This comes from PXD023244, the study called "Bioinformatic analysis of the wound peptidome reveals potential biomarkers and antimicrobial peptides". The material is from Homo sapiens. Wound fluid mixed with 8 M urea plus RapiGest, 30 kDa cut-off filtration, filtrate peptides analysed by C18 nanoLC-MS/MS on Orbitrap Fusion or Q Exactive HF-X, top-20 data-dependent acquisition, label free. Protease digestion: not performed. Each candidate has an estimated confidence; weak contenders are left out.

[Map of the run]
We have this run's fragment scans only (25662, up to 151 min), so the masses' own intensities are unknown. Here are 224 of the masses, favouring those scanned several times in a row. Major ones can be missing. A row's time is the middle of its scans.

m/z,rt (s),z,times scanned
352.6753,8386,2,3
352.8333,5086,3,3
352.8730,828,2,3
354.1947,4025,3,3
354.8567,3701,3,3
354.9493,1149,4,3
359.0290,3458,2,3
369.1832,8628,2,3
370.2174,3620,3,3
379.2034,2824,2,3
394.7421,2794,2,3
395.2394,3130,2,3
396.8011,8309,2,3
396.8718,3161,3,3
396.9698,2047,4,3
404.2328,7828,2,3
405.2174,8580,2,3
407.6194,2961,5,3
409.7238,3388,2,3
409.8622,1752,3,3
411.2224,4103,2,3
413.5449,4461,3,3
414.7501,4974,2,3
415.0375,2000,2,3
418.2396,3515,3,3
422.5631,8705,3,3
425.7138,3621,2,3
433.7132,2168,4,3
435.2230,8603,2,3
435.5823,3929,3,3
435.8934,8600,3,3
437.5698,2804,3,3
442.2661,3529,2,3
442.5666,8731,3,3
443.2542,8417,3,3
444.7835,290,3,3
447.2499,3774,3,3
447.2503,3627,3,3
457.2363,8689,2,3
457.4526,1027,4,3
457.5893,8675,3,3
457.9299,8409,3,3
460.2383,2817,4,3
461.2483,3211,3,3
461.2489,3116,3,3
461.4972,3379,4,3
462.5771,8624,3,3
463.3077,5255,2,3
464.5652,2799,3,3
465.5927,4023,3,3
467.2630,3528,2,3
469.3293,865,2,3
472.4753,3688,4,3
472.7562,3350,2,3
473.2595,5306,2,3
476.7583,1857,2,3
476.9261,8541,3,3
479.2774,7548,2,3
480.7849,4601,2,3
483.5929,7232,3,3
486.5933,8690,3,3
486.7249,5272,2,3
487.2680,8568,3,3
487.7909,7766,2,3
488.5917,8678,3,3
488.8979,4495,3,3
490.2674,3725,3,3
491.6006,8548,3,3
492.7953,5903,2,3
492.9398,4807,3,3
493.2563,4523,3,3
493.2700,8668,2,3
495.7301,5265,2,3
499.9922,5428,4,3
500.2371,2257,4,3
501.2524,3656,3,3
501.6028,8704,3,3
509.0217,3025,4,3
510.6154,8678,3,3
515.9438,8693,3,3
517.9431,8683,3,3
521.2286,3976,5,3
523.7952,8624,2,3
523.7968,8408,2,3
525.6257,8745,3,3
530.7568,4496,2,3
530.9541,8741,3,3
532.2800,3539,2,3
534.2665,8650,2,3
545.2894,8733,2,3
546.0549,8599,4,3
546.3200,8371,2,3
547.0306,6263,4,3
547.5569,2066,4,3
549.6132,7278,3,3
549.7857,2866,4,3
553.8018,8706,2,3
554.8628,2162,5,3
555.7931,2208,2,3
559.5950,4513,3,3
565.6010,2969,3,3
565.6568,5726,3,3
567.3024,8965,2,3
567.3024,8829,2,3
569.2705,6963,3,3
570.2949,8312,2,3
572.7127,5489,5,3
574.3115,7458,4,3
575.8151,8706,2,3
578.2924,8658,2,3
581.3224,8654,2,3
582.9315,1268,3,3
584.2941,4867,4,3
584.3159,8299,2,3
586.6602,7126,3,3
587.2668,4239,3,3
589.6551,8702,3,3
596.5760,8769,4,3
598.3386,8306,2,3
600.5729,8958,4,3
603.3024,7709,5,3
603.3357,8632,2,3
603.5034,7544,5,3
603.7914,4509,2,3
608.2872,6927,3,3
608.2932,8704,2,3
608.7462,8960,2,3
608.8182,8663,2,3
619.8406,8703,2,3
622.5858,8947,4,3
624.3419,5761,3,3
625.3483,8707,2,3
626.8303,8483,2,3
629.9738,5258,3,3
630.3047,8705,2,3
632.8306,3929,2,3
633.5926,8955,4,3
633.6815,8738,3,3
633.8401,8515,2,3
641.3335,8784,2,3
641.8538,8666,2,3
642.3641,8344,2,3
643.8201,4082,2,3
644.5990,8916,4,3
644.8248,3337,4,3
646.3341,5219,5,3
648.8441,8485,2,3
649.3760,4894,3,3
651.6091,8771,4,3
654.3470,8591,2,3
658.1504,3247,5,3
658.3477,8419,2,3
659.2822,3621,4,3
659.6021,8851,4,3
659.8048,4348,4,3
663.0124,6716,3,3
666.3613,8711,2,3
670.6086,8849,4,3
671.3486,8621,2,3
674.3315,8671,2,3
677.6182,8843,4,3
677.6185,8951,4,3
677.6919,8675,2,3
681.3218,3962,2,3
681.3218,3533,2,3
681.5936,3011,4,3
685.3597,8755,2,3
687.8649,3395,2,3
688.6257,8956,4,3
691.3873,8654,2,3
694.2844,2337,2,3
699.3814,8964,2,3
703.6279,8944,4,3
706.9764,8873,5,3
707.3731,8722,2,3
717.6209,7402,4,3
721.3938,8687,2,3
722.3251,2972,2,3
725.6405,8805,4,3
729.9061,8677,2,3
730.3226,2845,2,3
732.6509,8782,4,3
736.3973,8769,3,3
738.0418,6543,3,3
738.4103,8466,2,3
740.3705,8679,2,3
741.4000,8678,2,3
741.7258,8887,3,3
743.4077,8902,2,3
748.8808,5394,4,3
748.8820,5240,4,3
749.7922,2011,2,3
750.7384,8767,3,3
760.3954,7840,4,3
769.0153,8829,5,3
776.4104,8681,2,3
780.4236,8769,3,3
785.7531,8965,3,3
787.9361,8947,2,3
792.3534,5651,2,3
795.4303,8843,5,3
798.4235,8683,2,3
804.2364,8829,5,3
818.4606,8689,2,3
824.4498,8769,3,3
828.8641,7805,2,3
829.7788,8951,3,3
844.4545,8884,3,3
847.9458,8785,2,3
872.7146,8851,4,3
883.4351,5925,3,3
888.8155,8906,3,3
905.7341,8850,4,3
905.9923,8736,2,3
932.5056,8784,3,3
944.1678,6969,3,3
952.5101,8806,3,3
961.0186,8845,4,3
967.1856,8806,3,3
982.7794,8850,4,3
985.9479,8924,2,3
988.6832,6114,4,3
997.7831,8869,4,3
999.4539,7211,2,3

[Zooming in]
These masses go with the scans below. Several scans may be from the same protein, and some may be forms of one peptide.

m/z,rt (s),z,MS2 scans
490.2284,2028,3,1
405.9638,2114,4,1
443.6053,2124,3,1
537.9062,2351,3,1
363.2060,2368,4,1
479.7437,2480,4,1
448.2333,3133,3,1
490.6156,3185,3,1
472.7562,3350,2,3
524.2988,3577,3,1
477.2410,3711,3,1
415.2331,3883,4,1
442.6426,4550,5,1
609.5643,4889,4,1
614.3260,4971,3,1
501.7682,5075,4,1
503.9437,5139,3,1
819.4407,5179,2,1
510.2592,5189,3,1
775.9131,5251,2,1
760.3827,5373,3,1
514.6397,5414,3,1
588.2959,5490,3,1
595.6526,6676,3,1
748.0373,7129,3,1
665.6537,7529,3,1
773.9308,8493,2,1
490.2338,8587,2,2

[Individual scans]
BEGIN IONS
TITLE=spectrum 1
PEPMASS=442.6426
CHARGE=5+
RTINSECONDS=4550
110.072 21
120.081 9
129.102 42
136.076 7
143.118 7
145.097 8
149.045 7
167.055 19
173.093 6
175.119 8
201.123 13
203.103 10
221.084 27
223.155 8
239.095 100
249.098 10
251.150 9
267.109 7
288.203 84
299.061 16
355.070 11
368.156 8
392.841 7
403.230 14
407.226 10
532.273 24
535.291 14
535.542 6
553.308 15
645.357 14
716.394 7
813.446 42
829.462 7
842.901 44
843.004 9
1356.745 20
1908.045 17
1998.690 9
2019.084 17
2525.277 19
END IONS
Proposed peptides:
* ATEHLSTLSEKAKPALEDLR (secure)
Peaks accounted for: 288.203 y2, 813.446 y7, 532.273 y4, 110.072 H immonium, 1356.745 y12, 1908.045 y17, 2019.084 y18-H2O, 553.308 y15 3+, 403.230 y3, 645.357 y5, 201.123 int(LS), 249.098 int(EH-H2O), 407.226 y7 2+, 251.150 int(HL), 368.156 int(TEH), 175.119 y1, 145.097 a2, 223.155 int(HL-CO), 267.109 int(EH), 716.394 y6, 829.462 y15 2+, 173.093 b2

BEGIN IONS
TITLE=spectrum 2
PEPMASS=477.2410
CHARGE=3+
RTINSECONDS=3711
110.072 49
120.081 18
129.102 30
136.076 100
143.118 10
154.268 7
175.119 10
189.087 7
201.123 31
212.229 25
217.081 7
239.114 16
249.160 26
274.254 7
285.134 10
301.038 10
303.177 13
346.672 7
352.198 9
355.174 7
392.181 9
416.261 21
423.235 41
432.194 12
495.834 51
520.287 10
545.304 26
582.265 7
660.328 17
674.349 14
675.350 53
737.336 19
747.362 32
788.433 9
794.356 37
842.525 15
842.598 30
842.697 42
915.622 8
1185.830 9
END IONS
Proposed peptides:
* THLAPYSDELRQ (secure)
Peaks accounted for: 136.076 Y immonium, 110.072 H immonium, 423.235 b4, 747.362 y6, 545.304 y4, 416.261 y3, 660.328 y5, 239.114 b2, 303.177 y2, 520.287 b5, 352.198 b3

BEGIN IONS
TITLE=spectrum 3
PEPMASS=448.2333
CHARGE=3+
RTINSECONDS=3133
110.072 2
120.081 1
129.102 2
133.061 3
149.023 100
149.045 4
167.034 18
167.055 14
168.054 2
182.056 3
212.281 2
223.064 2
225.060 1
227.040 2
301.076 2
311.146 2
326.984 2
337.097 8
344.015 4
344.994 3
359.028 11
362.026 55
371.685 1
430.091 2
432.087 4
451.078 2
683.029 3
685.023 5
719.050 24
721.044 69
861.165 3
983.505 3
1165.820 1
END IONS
Proposed peptides:
* NGFKSHALQLNN (probable)
Peaks accounted for: 133.061 y1, 983.505 b9, 110.072 H immonium, 371.685 b7 2+, 120.081 F immonium

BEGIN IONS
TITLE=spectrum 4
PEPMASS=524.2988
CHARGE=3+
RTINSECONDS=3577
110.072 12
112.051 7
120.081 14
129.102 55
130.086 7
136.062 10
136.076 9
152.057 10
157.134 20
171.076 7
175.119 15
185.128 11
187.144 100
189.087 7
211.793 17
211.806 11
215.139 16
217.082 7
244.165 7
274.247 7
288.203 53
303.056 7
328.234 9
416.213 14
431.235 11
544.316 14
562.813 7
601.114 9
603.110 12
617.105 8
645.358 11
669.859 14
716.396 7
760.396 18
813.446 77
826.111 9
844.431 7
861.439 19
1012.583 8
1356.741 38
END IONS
Against scan 1, the neutral mass is about 638.30 Da lighter. Shared peaks include scan 1's y1, y2, y5, y6, y7 and y12.
Proposed peptides:
* TLSEKAKPALEDLR (secure)
Peaks accounted for: 187.144 a2, 813.446 y7, 288.203 y2, 1356.741 y12, 157.134 int(AL-CO), 215.139 b2, 175.119 y1, 416.213 int(SEKA), 645.358 y5, 185.128 int(AL), 328.234 int(KAK), 1012.583 y9, 217.082 int(SE), 716.396 y6, 189.087 int(SE-CO)

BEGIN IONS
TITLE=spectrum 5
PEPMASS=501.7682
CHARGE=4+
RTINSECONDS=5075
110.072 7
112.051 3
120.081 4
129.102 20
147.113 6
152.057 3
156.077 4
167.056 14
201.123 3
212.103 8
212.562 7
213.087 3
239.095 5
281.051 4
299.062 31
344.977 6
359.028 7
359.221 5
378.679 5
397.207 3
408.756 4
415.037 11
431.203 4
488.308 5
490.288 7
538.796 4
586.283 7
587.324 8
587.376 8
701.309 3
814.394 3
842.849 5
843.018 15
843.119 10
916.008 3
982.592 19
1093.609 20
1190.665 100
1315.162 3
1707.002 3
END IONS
Proposed peptides:
* LKGGDDLDPNYVLSSRVR (probable)
Peaks accounted for: 1190.665 y10, 1093.609 y9, 587.324 y5-NH3, 212.103 int(PN), 490.288 y8 2+, 586.283 b6, 359.221 y6 2+, 538.796 y9-NH3 2+, 408.756 y7 2+, 213.087 int(DP), 814.394 b8, 201.123 int(LS)

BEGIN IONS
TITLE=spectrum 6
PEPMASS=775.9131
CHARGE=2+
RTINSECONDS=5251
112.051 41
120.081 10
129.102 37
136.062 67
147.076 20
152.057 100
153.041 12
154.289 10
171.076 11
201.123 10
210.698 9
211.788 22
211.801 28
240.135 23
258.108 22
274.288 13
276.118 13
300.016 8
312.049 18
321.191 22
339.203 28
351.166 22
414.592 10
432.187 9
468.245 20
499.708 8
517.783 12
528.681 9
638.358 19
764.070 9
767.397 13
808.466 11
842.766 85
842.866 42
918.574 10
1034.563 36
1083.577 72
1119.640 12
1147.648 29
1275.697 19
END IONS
Proposed peptides:
* (pyro)-QKVEPLRAELQEGA (secure)
Peaks accounted for: 1083.577 y10, 1034.563 b9, 1147.648 b10, 339.203 b3, 240.135 b2, 258.108 y3-H2O, 321.191 b3-H2O, 147.076 y2, 468.245 b4, 638.358 b11 2+, 1275.697 b11, 276.118 y3, 767.397 prec-NH3 2+, 517.783 b9 2+

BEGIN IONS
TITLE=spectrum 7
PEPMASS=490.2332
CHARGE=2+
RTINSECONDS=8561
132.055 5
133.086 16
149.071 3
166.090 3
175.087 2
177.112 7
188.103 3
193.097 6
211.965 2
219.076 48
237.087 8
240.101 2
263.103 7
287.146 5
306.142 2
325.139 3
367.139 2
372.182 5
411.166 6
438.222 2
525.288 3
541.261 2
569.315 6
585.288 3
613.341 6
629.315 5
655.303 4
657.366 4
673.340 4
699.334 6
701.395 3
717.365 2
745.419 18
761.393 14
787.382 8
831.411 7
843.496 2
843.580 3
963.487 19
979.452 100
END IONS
Proposed peptides: none found

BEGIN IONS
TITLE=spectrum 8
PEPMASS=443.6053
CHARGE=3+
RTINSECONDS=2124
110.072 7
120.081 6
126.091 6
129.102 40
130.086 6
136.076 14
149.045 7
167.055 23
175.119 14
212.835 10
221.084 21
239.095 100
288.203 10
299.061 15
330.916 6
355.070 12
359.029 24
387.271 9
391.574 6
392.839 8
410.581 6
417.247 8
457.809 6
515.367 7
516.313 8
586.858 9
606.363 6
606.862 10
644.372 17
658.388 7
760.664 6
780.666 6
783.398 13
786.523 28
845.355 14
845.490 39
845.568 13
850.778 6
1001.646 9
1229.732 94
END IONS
Proposed peptides:
* VGGNSKGTLKVLR (secure)
Peaks accounted for: 1229.732 y12, 129.102 a2, 786.523 y7, 175.119 y1, 288.203 y2, 606.862 y12-NH3 2+, 387.271 y3, 1001.646 y9, 586.858 y11 2+, 515.367 y4, 391.574 y11 3+, 410.581 y12 3+, 606.363 y12-H2O 2+, 457.809 y8 2+

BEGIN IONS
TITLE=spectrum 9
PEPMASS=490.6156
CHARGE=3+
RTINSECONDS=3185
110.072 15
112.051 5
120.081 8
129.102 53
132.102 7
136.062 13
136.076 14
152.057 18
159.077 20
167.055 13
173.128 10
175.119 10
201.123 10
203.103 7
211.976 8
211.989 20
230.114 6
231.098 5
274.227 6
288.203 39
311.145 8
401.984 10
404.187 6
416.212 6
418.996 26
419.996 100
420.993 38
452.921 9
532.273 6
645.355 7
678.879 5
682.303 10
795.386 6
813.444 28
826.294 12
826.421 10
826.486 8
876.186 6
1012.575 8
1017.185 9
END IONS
Relative to scan 4, this peptide measures about 101.05 Da lighter. The peaks in common include that scan's y1, y2, y5, y7 and y9.
Proposed peptides:
* LSEKAKPALEDLR (secure)
Peaks accounted for: 288.203 y2, 813.444 y7, 201.123 b2, 173.128 a2, 175.119 y1, 452.921 y12 3+, 1012.575 y9, 645.355 y5, 532.273 y4, 416.212 int(SEKA), 678.879 y12 2+

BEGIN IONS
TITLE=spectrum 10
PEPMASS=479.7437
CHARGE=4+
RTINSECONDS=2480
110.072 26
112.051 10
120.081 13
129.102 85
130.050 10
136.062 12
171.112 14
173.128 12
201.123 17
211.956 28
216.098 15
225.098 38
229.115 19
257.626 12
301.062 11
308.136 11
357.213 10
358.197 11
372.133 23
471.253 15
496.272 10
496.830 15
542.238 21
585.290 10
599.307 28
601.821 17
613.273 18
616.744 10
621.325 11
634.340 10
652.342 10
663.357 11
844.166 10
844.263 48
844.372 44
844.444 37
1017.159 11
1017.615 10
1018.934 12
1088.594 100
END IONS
Proposed peptides:
* SHM(ox)LGATNPTQKTKESLG (probable)
Peaks accounted for: 1088.594 y10, 225.098 b2, 110.072 H immonium, 372.133 b3, 542.238 b5, 613.273 b6, 601.821 y11 2+, 171.112 y2-H2O, 308.136 b3-CH4SO, 652.342 y12 2+, 496.272 y9 2+, 634.340 y6

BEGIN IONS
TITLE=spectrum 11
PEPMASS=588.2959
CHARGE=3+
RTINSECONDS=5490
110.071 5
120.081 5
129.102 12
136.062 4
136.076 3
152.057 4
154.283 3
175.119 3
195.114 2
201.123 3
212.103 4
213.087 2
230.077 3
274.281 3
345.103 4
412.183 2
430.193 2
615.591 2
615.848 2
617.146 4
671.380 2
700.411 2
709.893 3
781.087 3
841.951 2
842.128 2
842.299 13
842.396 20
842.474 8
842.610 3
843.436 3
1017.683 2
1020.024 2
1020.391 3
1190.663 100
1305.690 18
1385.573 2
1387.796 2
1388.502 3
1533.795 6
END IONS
Proposed peptides:
* GGDDLDPNYVLSSRVR (probable)
Peaks accounted for: 1190.663 y10, 1305.690 y11, 1533.795 y13, 345.103 b4, 212.103 int(PN), 201.123 int(LS), 136.076 Y immonium, 230.077 b3, 175.119 y1, 709.893 y12 2+, 213.087 int(DP), 700.411 y6-NH3

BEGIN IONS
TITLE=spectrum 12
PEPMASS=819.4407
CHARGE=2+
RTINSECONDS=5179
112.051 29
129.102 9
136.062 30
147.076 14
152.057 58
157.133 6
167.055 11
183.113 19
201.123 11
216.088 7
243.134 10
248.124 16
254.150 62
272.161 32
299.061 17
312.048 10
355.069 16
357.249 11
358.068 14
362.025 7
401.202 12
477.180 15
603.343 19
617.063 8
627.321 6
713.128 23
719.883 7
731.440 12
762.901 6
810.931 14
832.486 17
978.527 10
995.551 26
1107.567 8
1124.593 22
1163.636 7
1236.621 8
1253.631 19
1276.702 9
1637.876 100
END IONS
Proposed peptides:
* LSALEEYTKKLNTQ (secure)
Peaks accounted for: 1637.876 prec, 254.150 b3-H2O, 272.161 b3, 995.551 y8, 1124.593 y9, 183.113 b2-H2O, 1253.631 y10, 603.343 y5, 832.486 y7, 248.124 y2, 147.076 y1, 810.931 prec-NH3 2+, 731.440 y6, 401.202 int(SALE), 201.123 b2, 978.527 y8-NH3, 243.134 int(LE), 1276.702 b11, 1107.567 y9-NH3, 1236.621 y10-NH3, 1163.636 b10, 762.901 y13 2+, 627.321 y10 2+

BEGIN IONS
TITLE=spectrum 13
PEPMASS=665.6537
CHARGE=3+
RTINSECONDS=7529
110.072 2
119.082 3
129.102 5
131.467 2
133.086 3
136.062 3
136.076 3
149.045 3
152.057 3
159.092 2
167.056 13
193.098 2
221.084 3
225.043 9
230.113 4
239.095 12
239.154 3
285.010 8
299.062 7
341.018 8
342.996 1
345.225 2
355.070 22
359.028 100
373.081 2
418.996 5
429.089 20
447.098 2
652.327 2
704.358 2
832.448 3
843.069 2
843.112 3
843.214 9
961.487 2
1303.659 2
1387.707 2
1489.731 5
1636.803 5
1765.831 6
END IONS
Proposed peptides:
* TQEFWDNLEKETEGLR (probable)
Peaks accounted for: 1765.831 y14, 1489.731 y12, 1636.803 y13, 230.113 b2, 832.448 y7, 159.092 W immonium, 652.327 y11 2+, 345.225 y3, 961.487 y8, 1303.659 y11, 704.358 y6

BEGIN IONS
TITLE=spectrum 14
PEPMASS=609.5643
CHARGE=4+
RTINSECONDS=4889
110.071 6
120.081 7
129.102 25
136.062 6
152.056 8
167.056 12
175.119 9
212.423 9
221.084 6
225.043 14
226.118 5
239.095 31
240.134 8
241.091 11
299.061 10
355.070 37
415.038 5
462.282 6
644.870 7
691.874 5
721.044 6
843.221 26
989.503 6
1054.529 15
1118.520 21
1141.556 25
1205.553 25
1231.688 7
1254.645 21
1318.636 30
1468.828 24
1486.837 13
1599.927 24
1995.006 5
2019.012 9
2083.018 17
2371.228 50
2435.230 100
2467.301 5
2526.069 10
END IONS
Proposed peptides:
* (pyro)-QKLHELQEKLSPLGEEM(ox)RDR (probable)
Peaks accounted for: 2435.230 prec, 1318.636 y11, 1205.553 y10, 1141.556 y10-CH4SO, 1254.645 y11-CH4SO, 1118.520 y9, 2083.018 y17, 1054.529 y9-CH4SO, 175.119 y1, 2019.012 y17-CH4SO, 240.134 b2, 989.503 b8, 110.071 H immonium

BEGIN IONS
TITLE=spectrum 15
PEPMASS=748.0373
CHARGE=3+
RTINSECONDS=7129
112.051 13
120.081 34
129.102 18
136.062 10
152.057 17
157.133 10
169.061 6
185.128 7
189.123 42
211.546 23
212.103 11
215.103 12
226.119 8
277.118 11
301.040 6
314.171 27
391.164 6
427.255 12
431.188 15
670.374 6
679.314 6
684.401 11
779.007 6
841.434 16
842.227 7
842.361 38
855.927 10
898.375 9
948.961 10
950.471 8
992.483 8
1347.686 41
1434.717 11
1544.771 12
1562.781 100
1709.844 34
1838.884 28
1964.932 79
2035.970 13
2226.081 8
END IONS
Proposed peptides:
* VDVLKDSGRDYVSQFEGSALG (secure)
Peaks accounted for: 1562.781 b14, 1964.932 b18-H2O, 189.123 y2, 1347.686 b12, 120.081 F immonium, 1709.844 b15, 1838.884 b16, 314.171 b3, 2035.970 b19-H2O, 1544.771 b14-H2O, 215.103 b2, 427.255 b4, 1434.717 b13, 277.118 int(FE), 157.133 int(AL-CO), 185.128 int(AL), 670.374 b6

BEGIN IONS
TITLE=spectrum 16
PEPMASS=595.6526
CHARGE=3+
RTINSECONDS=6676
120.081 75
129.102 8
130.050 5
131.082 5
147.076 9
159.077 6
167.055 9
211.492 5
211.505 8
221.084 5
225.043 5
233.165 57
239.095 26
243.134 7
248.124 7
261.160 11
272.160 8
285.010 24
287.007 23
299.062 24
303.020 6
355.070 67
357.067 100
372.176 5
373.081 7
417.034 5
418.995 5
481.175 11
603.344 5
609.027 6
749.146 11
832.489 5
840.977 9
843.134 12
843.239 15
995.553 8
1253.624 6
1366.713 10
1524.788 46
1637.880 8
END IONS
Against scan 12, the neutral mass is about 147.07 Da heavier. Shared peaks include scan 12's y1, y2, y5, y7, y8 and y10.
Proposed peptides:
* FLSALEEYTKKLNTQ (secure)
Peaks accounted for: 120.081 F immonium, 233.165 a2, 1524.788 y13, 261.160 b2, 1366.713 y11, 147.076 y1, 272.160 int(LSA), 1637.880 y14, 995.553 y8, 248.124 y2, 1253.624 y10, 130.050 y1-NH3, 372.176 int(LEE), 832.489 y7, 603.344 y5

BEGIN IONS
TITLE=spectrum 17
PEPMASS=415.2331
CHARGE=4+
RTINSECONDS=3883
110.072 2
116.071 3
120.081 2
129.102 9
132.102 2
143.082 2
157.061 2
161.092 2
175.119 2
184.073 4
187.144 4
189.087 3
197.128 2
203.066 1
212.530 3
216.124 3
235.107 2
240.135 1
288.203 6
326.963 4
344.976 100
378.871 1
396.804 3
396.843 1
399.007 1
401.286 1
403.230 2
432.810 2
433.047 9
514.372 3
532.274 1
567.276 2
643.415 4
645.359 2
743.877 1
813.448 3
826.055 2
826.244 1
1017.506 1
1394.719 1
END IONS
Against scan 4, the neutral mass is about 87.03 Da heavier. Shared peaks include scan 4's y1, y2, y5 and y7.
Proposed peptides:
* STLSEKAKPALEDLR (probable)
Peaks accounted for: 288.203 y2, 189.087 b2, 813.448 y7, 175.119 y1, 161.092 a2, 645.359 y5, 403.230 y3, 532.274 y4

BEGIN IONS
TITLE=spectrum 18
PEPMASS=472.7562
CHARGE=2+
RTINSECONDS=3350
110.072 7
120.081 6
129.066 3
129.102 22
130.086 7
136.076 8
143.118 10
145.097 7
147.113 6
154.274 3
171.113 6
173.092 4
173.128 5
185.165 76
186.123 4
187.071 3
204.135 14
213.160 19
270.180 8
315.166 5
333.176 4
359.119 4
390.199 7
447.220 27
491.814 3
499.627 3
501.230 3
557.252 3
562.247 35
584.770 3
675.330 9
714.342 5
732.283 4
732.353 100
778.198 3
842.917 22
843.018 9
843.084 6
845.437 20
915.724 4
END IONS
Proposed peptides:
* VLGIDGGEGK (secure)
Peaks accounted for: 732.353 y8, 185.165 a2, 562.247 y6, 447.220 y5, 129.102 y1-H2O, 845.437 y9, 213.160 b2, 204.135 y2, 143.118 int(LG-CO), 675.330 y7, 270.180 b3, 130.086 y1-NH3, 390.199 y4, 171.113 int(LG), 147.113 y1, 315.166 y3-H2O, 714.342 y8-H2O, 333.176 y3, 186.123 y2-H2O, 359.119 int(DGGE), 187.071 int(GE)

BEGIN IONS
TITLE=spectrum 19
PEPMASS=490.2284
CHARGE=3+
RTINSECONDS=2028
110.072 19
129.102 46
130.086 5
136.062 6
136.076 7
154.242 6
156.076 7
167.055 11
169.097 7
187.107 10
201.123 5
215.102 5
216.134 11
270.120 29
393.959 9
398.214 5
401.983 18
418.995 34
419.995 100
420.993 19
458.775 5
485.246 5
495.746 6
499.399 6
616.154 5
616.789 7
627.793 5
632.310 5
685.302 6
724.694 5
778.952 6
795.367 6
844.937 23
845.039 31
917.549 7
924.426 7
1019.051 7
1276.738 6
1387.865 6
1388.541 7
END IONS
Proposed peptides:
* VDDSKEYFSKHN (secure)
Peaks accounted for: 270.120 y2, 110.072 H immonium, 187.107 a2, 924.426 y7, 136.076 Y immonium, 795.367 y6, 685.302 y11 2+, 485.246 y4, 398.214 y3, 215.102 b2, 632.310 y5, 627.793 y10 2+

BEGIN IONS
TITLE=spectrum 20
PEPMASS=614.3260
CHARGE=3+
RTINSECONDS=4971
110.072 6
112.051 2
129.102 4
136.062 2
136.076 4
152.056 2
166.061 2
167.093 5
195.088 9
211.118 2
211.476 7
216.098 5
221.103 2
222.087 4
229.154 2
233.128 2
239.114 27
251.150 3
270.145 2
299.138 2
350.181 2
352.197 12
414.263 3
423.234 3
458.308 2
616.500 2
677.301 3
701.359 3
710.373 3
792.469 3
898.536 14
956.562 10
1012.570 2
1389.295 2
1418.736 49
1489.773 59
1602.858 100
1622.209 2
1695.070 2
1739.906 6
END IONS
Against scan 2, the neutral mass is about 411.26 Da heavier. Recurring here: scan 2's b2, b3 and b4. Moved by the same mass: scan 2's y4 to 956.562 (y8 here).
Proposed peptides:
* THLAPYSDELRQRLAA (probable)
Peaks accounted for: 1602.858 y14, 1489.773 y13, 1418.736 y12, 239.114 b2, 352.197 b3, 956.562 y8, 1739.906 y15, 110.072 H immonium, 136.076 Y immonium, 701.359 y12-NH3 2+, 423.234 b4, 414.263 y7 2+, 251.150 int(HL), 221.103 b2-H2O, 211.118 a2

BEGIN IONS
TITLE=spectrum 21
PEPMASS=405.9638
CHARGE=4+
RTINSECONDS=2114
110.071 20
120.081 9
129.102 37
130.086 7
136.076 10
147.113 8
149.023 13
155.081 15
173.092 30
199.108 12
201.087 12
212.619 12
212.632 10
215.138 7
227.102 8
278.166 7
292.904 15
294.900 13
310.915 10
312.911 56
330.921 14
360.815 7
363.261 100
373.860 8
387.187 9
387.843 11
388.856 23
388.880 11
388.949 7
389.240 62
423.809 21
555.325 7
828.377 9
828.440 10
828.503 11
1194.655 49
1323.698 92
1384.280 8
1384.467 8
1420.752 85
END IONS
Proposed peptides:
* AEPEEERPKPSRPV (probable)
Peaks accounted for: 1323.698 y11, 1420.752 y12, 1194.655 y10, 173.092 a2, 201.087 b2, 278.166 y5 2+, 555.325 y5, 215.138 y2

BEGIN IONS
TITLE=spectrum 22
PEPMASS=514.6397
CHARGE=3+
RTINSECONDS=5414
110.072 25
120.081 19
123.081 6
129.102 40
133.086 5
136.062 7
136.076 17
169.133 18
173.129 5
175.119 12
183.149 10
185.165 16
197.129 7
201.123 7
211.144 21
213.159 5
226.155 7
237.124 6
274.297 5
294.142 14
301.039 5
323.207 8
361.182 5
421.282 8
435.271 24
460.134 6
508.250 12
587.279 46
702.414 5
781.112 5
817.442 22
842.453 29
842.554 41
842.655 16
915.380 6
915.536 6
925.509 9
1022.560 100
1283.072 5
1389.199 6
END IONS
Proposed peptides:
* VPPLIPPKIPEGER (secure)
Peaks accounted for: 1022.560 y9, 587.279 y5, 842.554 b8, 211.144 int(PL), 169.133 a2, 294.142 y5 2+, 175.119 y1, 183.149 int(PL-CO), 925.509 y8, 421.282 int(PPLI), 323.207 int(PPK), 197.129 b2, 226.155 int(PK), 361.182 y3

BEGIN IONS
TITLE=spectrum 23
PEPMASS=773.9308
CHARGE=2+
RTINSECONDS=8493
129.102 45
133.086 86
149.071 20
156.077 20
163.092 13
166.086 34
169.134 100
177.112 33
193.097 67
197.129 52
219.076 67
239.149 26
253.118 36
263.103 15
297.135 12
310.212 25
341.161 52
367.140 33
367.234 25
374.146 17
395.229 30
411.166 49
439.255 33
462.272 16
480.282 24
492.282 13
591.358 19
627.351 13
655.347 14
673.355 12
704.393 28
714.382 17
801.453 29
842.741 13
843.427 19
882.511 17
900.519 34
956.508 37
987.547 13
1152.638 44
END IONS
Proposed peptides:
* (pyro)-QGLLPVLESFKVSF (secure)
Peaks accounted for: 1152.638 y10, 956.508 y8, 253.118 y2, 166.086 y1, 439.255 int(PVLE), 395.229 b4, 367.234 a4, 310.212 int(LPV), 480.282 y4, 843.427 y7, 714.382 y6, 462.272 y4-H2O, 627.351 y5, 492.282 b5, 673.355 int(PVLESF)

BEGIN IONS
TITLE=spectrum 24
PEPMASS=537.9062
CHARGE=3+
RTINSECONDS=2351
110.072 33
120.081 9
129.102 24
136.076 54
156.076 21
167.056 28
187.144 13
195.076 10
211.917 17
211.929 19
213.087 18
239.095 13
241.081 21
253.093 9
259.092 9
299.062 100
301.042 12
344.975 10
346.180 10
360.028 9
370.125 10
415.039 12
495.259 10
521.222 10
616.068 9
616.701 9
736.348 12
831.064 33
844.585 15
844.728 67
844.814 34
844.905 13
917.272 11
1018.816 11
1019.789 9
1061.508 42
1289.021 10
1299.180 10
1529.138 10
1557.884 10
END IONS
Proposed peptides:
* EEEYPDLSKHNNH (probable)
Peaks accounted for: 136.076 Y immonium, 1061.508 y9, 110.072 H immonium, 241.081 b2-H2O, 156.076 y1, 736.348 y6, 521.222 y4, 370.125 b3-H2O, 259.092 b2, 253.093 y2-NH3

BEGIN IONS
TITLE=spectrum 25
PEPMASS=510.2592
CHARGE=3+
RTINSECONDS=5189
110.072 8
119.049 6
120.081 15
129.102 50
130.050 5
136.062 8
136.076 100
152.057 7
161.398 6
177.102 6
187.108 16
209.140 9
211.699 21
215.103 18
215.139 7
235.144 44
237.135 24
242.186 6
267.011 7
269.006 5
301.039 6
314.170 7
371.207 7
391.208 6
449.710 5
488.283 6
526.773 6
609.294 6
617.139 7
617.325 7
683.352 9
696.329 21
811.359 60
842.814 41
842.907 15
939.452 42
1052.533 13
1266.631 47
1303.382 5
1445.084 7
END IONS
Proposed peptides:
* YVDVLKDSGRDYV (secure)
Peaks accounted for: 136.076 Y immonium, 811.359 y7, 1266.631 y11, 235.144 a2, 939.452 y8, 696.329 y6, 215.103 int(VD), 187.108 int(VD-CO), 1052.533 y9, 683.352 y12 2+, 314.170 int(VDV), 526.773 y9 2+, 242.186 int(LK), 609.294 y5

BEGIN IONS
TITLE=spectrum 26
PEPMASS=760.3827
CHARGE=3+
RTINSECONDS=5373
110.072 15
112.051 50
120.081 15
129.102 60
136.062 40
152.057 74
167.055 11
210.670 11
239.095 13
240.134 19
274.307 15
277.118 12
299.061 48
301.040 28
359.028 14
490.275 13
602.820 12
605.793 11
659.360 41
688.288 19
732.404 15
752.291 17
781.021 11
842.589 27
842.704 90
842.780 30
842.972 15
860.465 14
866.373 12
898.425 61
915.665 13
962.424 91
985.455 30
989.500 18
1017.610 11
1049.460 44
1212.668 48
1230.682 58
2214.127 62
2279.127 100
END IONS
Relative to scan 14, the neutral mass is about 156.10 Da lighter. Shared peaks include that scan's b2 and b8. Shifted by that mass: scan 14's y9 to 962.424 (y8 here), y10 to 1049.460 (y9 here).
Proposed peptides:
* (pyro)-QKLHELQEKLSPLGEEM(ox)RD (probable)
Peaks accounted for: 2279.127 prec, 962.424 y8, 898.425 y8-CH4SO, 1230.682 b10, 1212.668 b10-H2O, 1049.460 y9, 659.360 b11 2+, 985.455 y9-CH4SO, 240.134 b2, 688.288 y6-CH4SO, 989.500 b8, 752.291 y6, 732.404 b6, 110.072 H immonium, 860.465 b7, 490.275 b4

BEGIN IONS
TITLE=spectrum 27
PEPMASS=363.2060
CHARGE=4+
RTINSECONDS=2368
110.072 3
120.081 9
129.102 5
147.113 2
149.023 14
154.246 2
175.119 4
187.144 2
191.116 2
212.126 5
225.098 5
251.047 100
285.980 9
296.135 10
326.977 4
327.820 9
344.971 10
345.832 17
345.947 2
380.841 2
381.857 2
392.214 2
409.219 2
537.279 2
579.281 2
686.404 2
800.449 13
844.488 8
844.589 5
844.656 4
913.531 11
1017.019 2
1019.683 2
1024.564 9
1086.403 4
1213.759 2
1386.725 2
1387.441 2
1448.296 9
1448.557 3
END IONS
Proposed peptides:
* SHALQLNNRQIR (secure)
Peaks accounted for: 800.449 y6, 913.531 y7, 296.135 b3, 1024.564 y8-NH3, 225.098 b2, 175.119 y1, 110.072 H immonium, 392.214 y6-NH3 2+, 409.219 b4, 537.279 b5, 686.404 y5

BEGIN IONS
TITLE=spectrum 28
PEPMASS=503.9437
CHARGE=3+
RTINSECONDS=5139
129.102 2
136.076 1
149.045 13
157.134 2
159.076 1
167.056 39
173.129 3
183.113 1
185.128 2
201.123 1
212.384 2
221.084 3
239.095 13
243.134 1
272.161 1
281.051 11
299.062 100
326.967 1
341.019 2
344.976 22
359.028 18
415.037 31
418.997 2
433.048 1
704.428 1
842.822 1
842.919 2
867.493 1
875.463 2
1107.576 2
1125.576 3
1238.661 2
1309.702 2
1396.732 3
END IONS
Relative to scan 12, this peptide measures about 128.06 Da lighter. Shared peaks include scan 12's b2 and b3. Moved by the same mass: scan 12's y7 to 704.428 (y6 here), y8 to 867.493 (y7 here), y10 to 1125.576 (y9 here).
Proposed peptides:
* LSALEEYTKKLNT (probable)
Peaks accounted for: 1125.576 y9, 1396.732 y12, 173.129 a2, 1238.661 y10, 1309.702 y11, 1107.576 y9-H2O, 201.123 b2, 867.493 y7, 272.161 b3, 136.076 Y immonium, 704.428 y6, 183.113 b2-H2O

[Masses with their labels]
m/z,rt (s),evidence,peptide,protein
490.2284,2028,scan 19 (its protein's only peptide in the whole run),VDDSKEYFSKHN,PRDX2 (rests on one peptide)
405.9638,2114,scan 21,AEPEEERPKPSRPV,TNNT1
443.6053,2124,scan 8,VGGNSKGTLKVLR,C4A (or a close relative)
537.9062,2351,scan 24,EEEYPDLSKHNNH,CKM
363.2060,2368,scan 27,SHALQLNNRQIR,C4A (or a close relative)
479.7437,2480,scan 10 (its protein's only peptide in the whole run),SHM(ox)LGATNPTQKTKESLG,C2 (rests on one peptide)
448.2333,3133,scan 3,NGFKSHALQLNN,C4A (or a close relative)
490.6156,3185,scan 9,LSEKAKPALEDLR,APOA1
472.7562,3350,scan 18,VLGIDGGEGK,-
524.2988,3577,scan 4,TLSEKAKPALEDLR,APOA1
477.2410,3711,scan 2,THLAPYSDELRQ,APOA1
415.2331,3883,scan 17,STLSEKAKPALEDLR,APOA1
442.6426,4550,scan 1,ATEHLSTLSEKAKPALEDLR,APOA1
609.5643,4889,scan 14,(pyro)-QKLHELQEKLSPLGEEM(ox)RDR,APOA1
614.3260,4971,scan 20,THLAPYSDELRQRLAA,APOA1
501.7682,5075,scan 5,LKGGDDLDPNYVLSSRVR,CKM
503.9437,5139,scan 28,LSALEEYTKKLNT,APOA1
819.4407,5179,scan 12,LSALEEYTKKLNTQ,APOA1
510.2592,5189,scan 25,YVDVLKDSGRDYV,APOA1
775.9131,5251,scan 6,(pyro)-QKVEPLRAELQEGA,APOA1
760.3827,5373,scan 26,(pyro)-QKLHELQEKLSPLGEEM(ox)RD,APOA1
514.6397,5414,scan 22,VPPLIPPKIPEGER,TNNT1
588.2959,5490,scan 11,GGDDLDPNYVLSSRVR,CKM (or a close relative)
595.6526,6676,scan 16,FLSALEEYTKKLNTQ,APOA1
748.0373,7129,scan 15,VDVLKDSGRDYVSQFEGSALG,APOA1
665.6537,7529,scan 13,TQEFWDNLEKETEGLR,APOA1
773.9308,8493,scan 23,(pyro)-QGLLPVLESFKVSF,APOA1
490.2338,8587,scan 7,no label,-

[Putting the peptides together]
- Scans 1, 2, 4, 6, 9, 12, 13, 14, 15, 16, 17, 20, 23, 25, 26 and 28: 16 peptides of Apolipoprotein A-I (APOA1, P02647). These scans cover residues 42-63, 92-107, 141-154, 156-175, 185-200 and 220-267 of its 267 residues.
- Scans 3, 8 and 27: 3 peptides of Complement C4-A (C4A, P0C0L4). These scans cover residues 1337-1352 and 1370-1382 of its 1744 residues. Each could also come from a close relative.
- Scans 5, 11 and 24: 3 peptides of Creatine kinase M-type (CKM, P06732). These scans cover residues 17-29 and 115-132 of its 381 residues. 1 of the peptides could also come from a close relative.
- Scans 21 and 22: 2 peptides of Troponin T, slow skeletal muscle (TNNT1, P13805). These scans cover residues 33-60 of its 278 residues.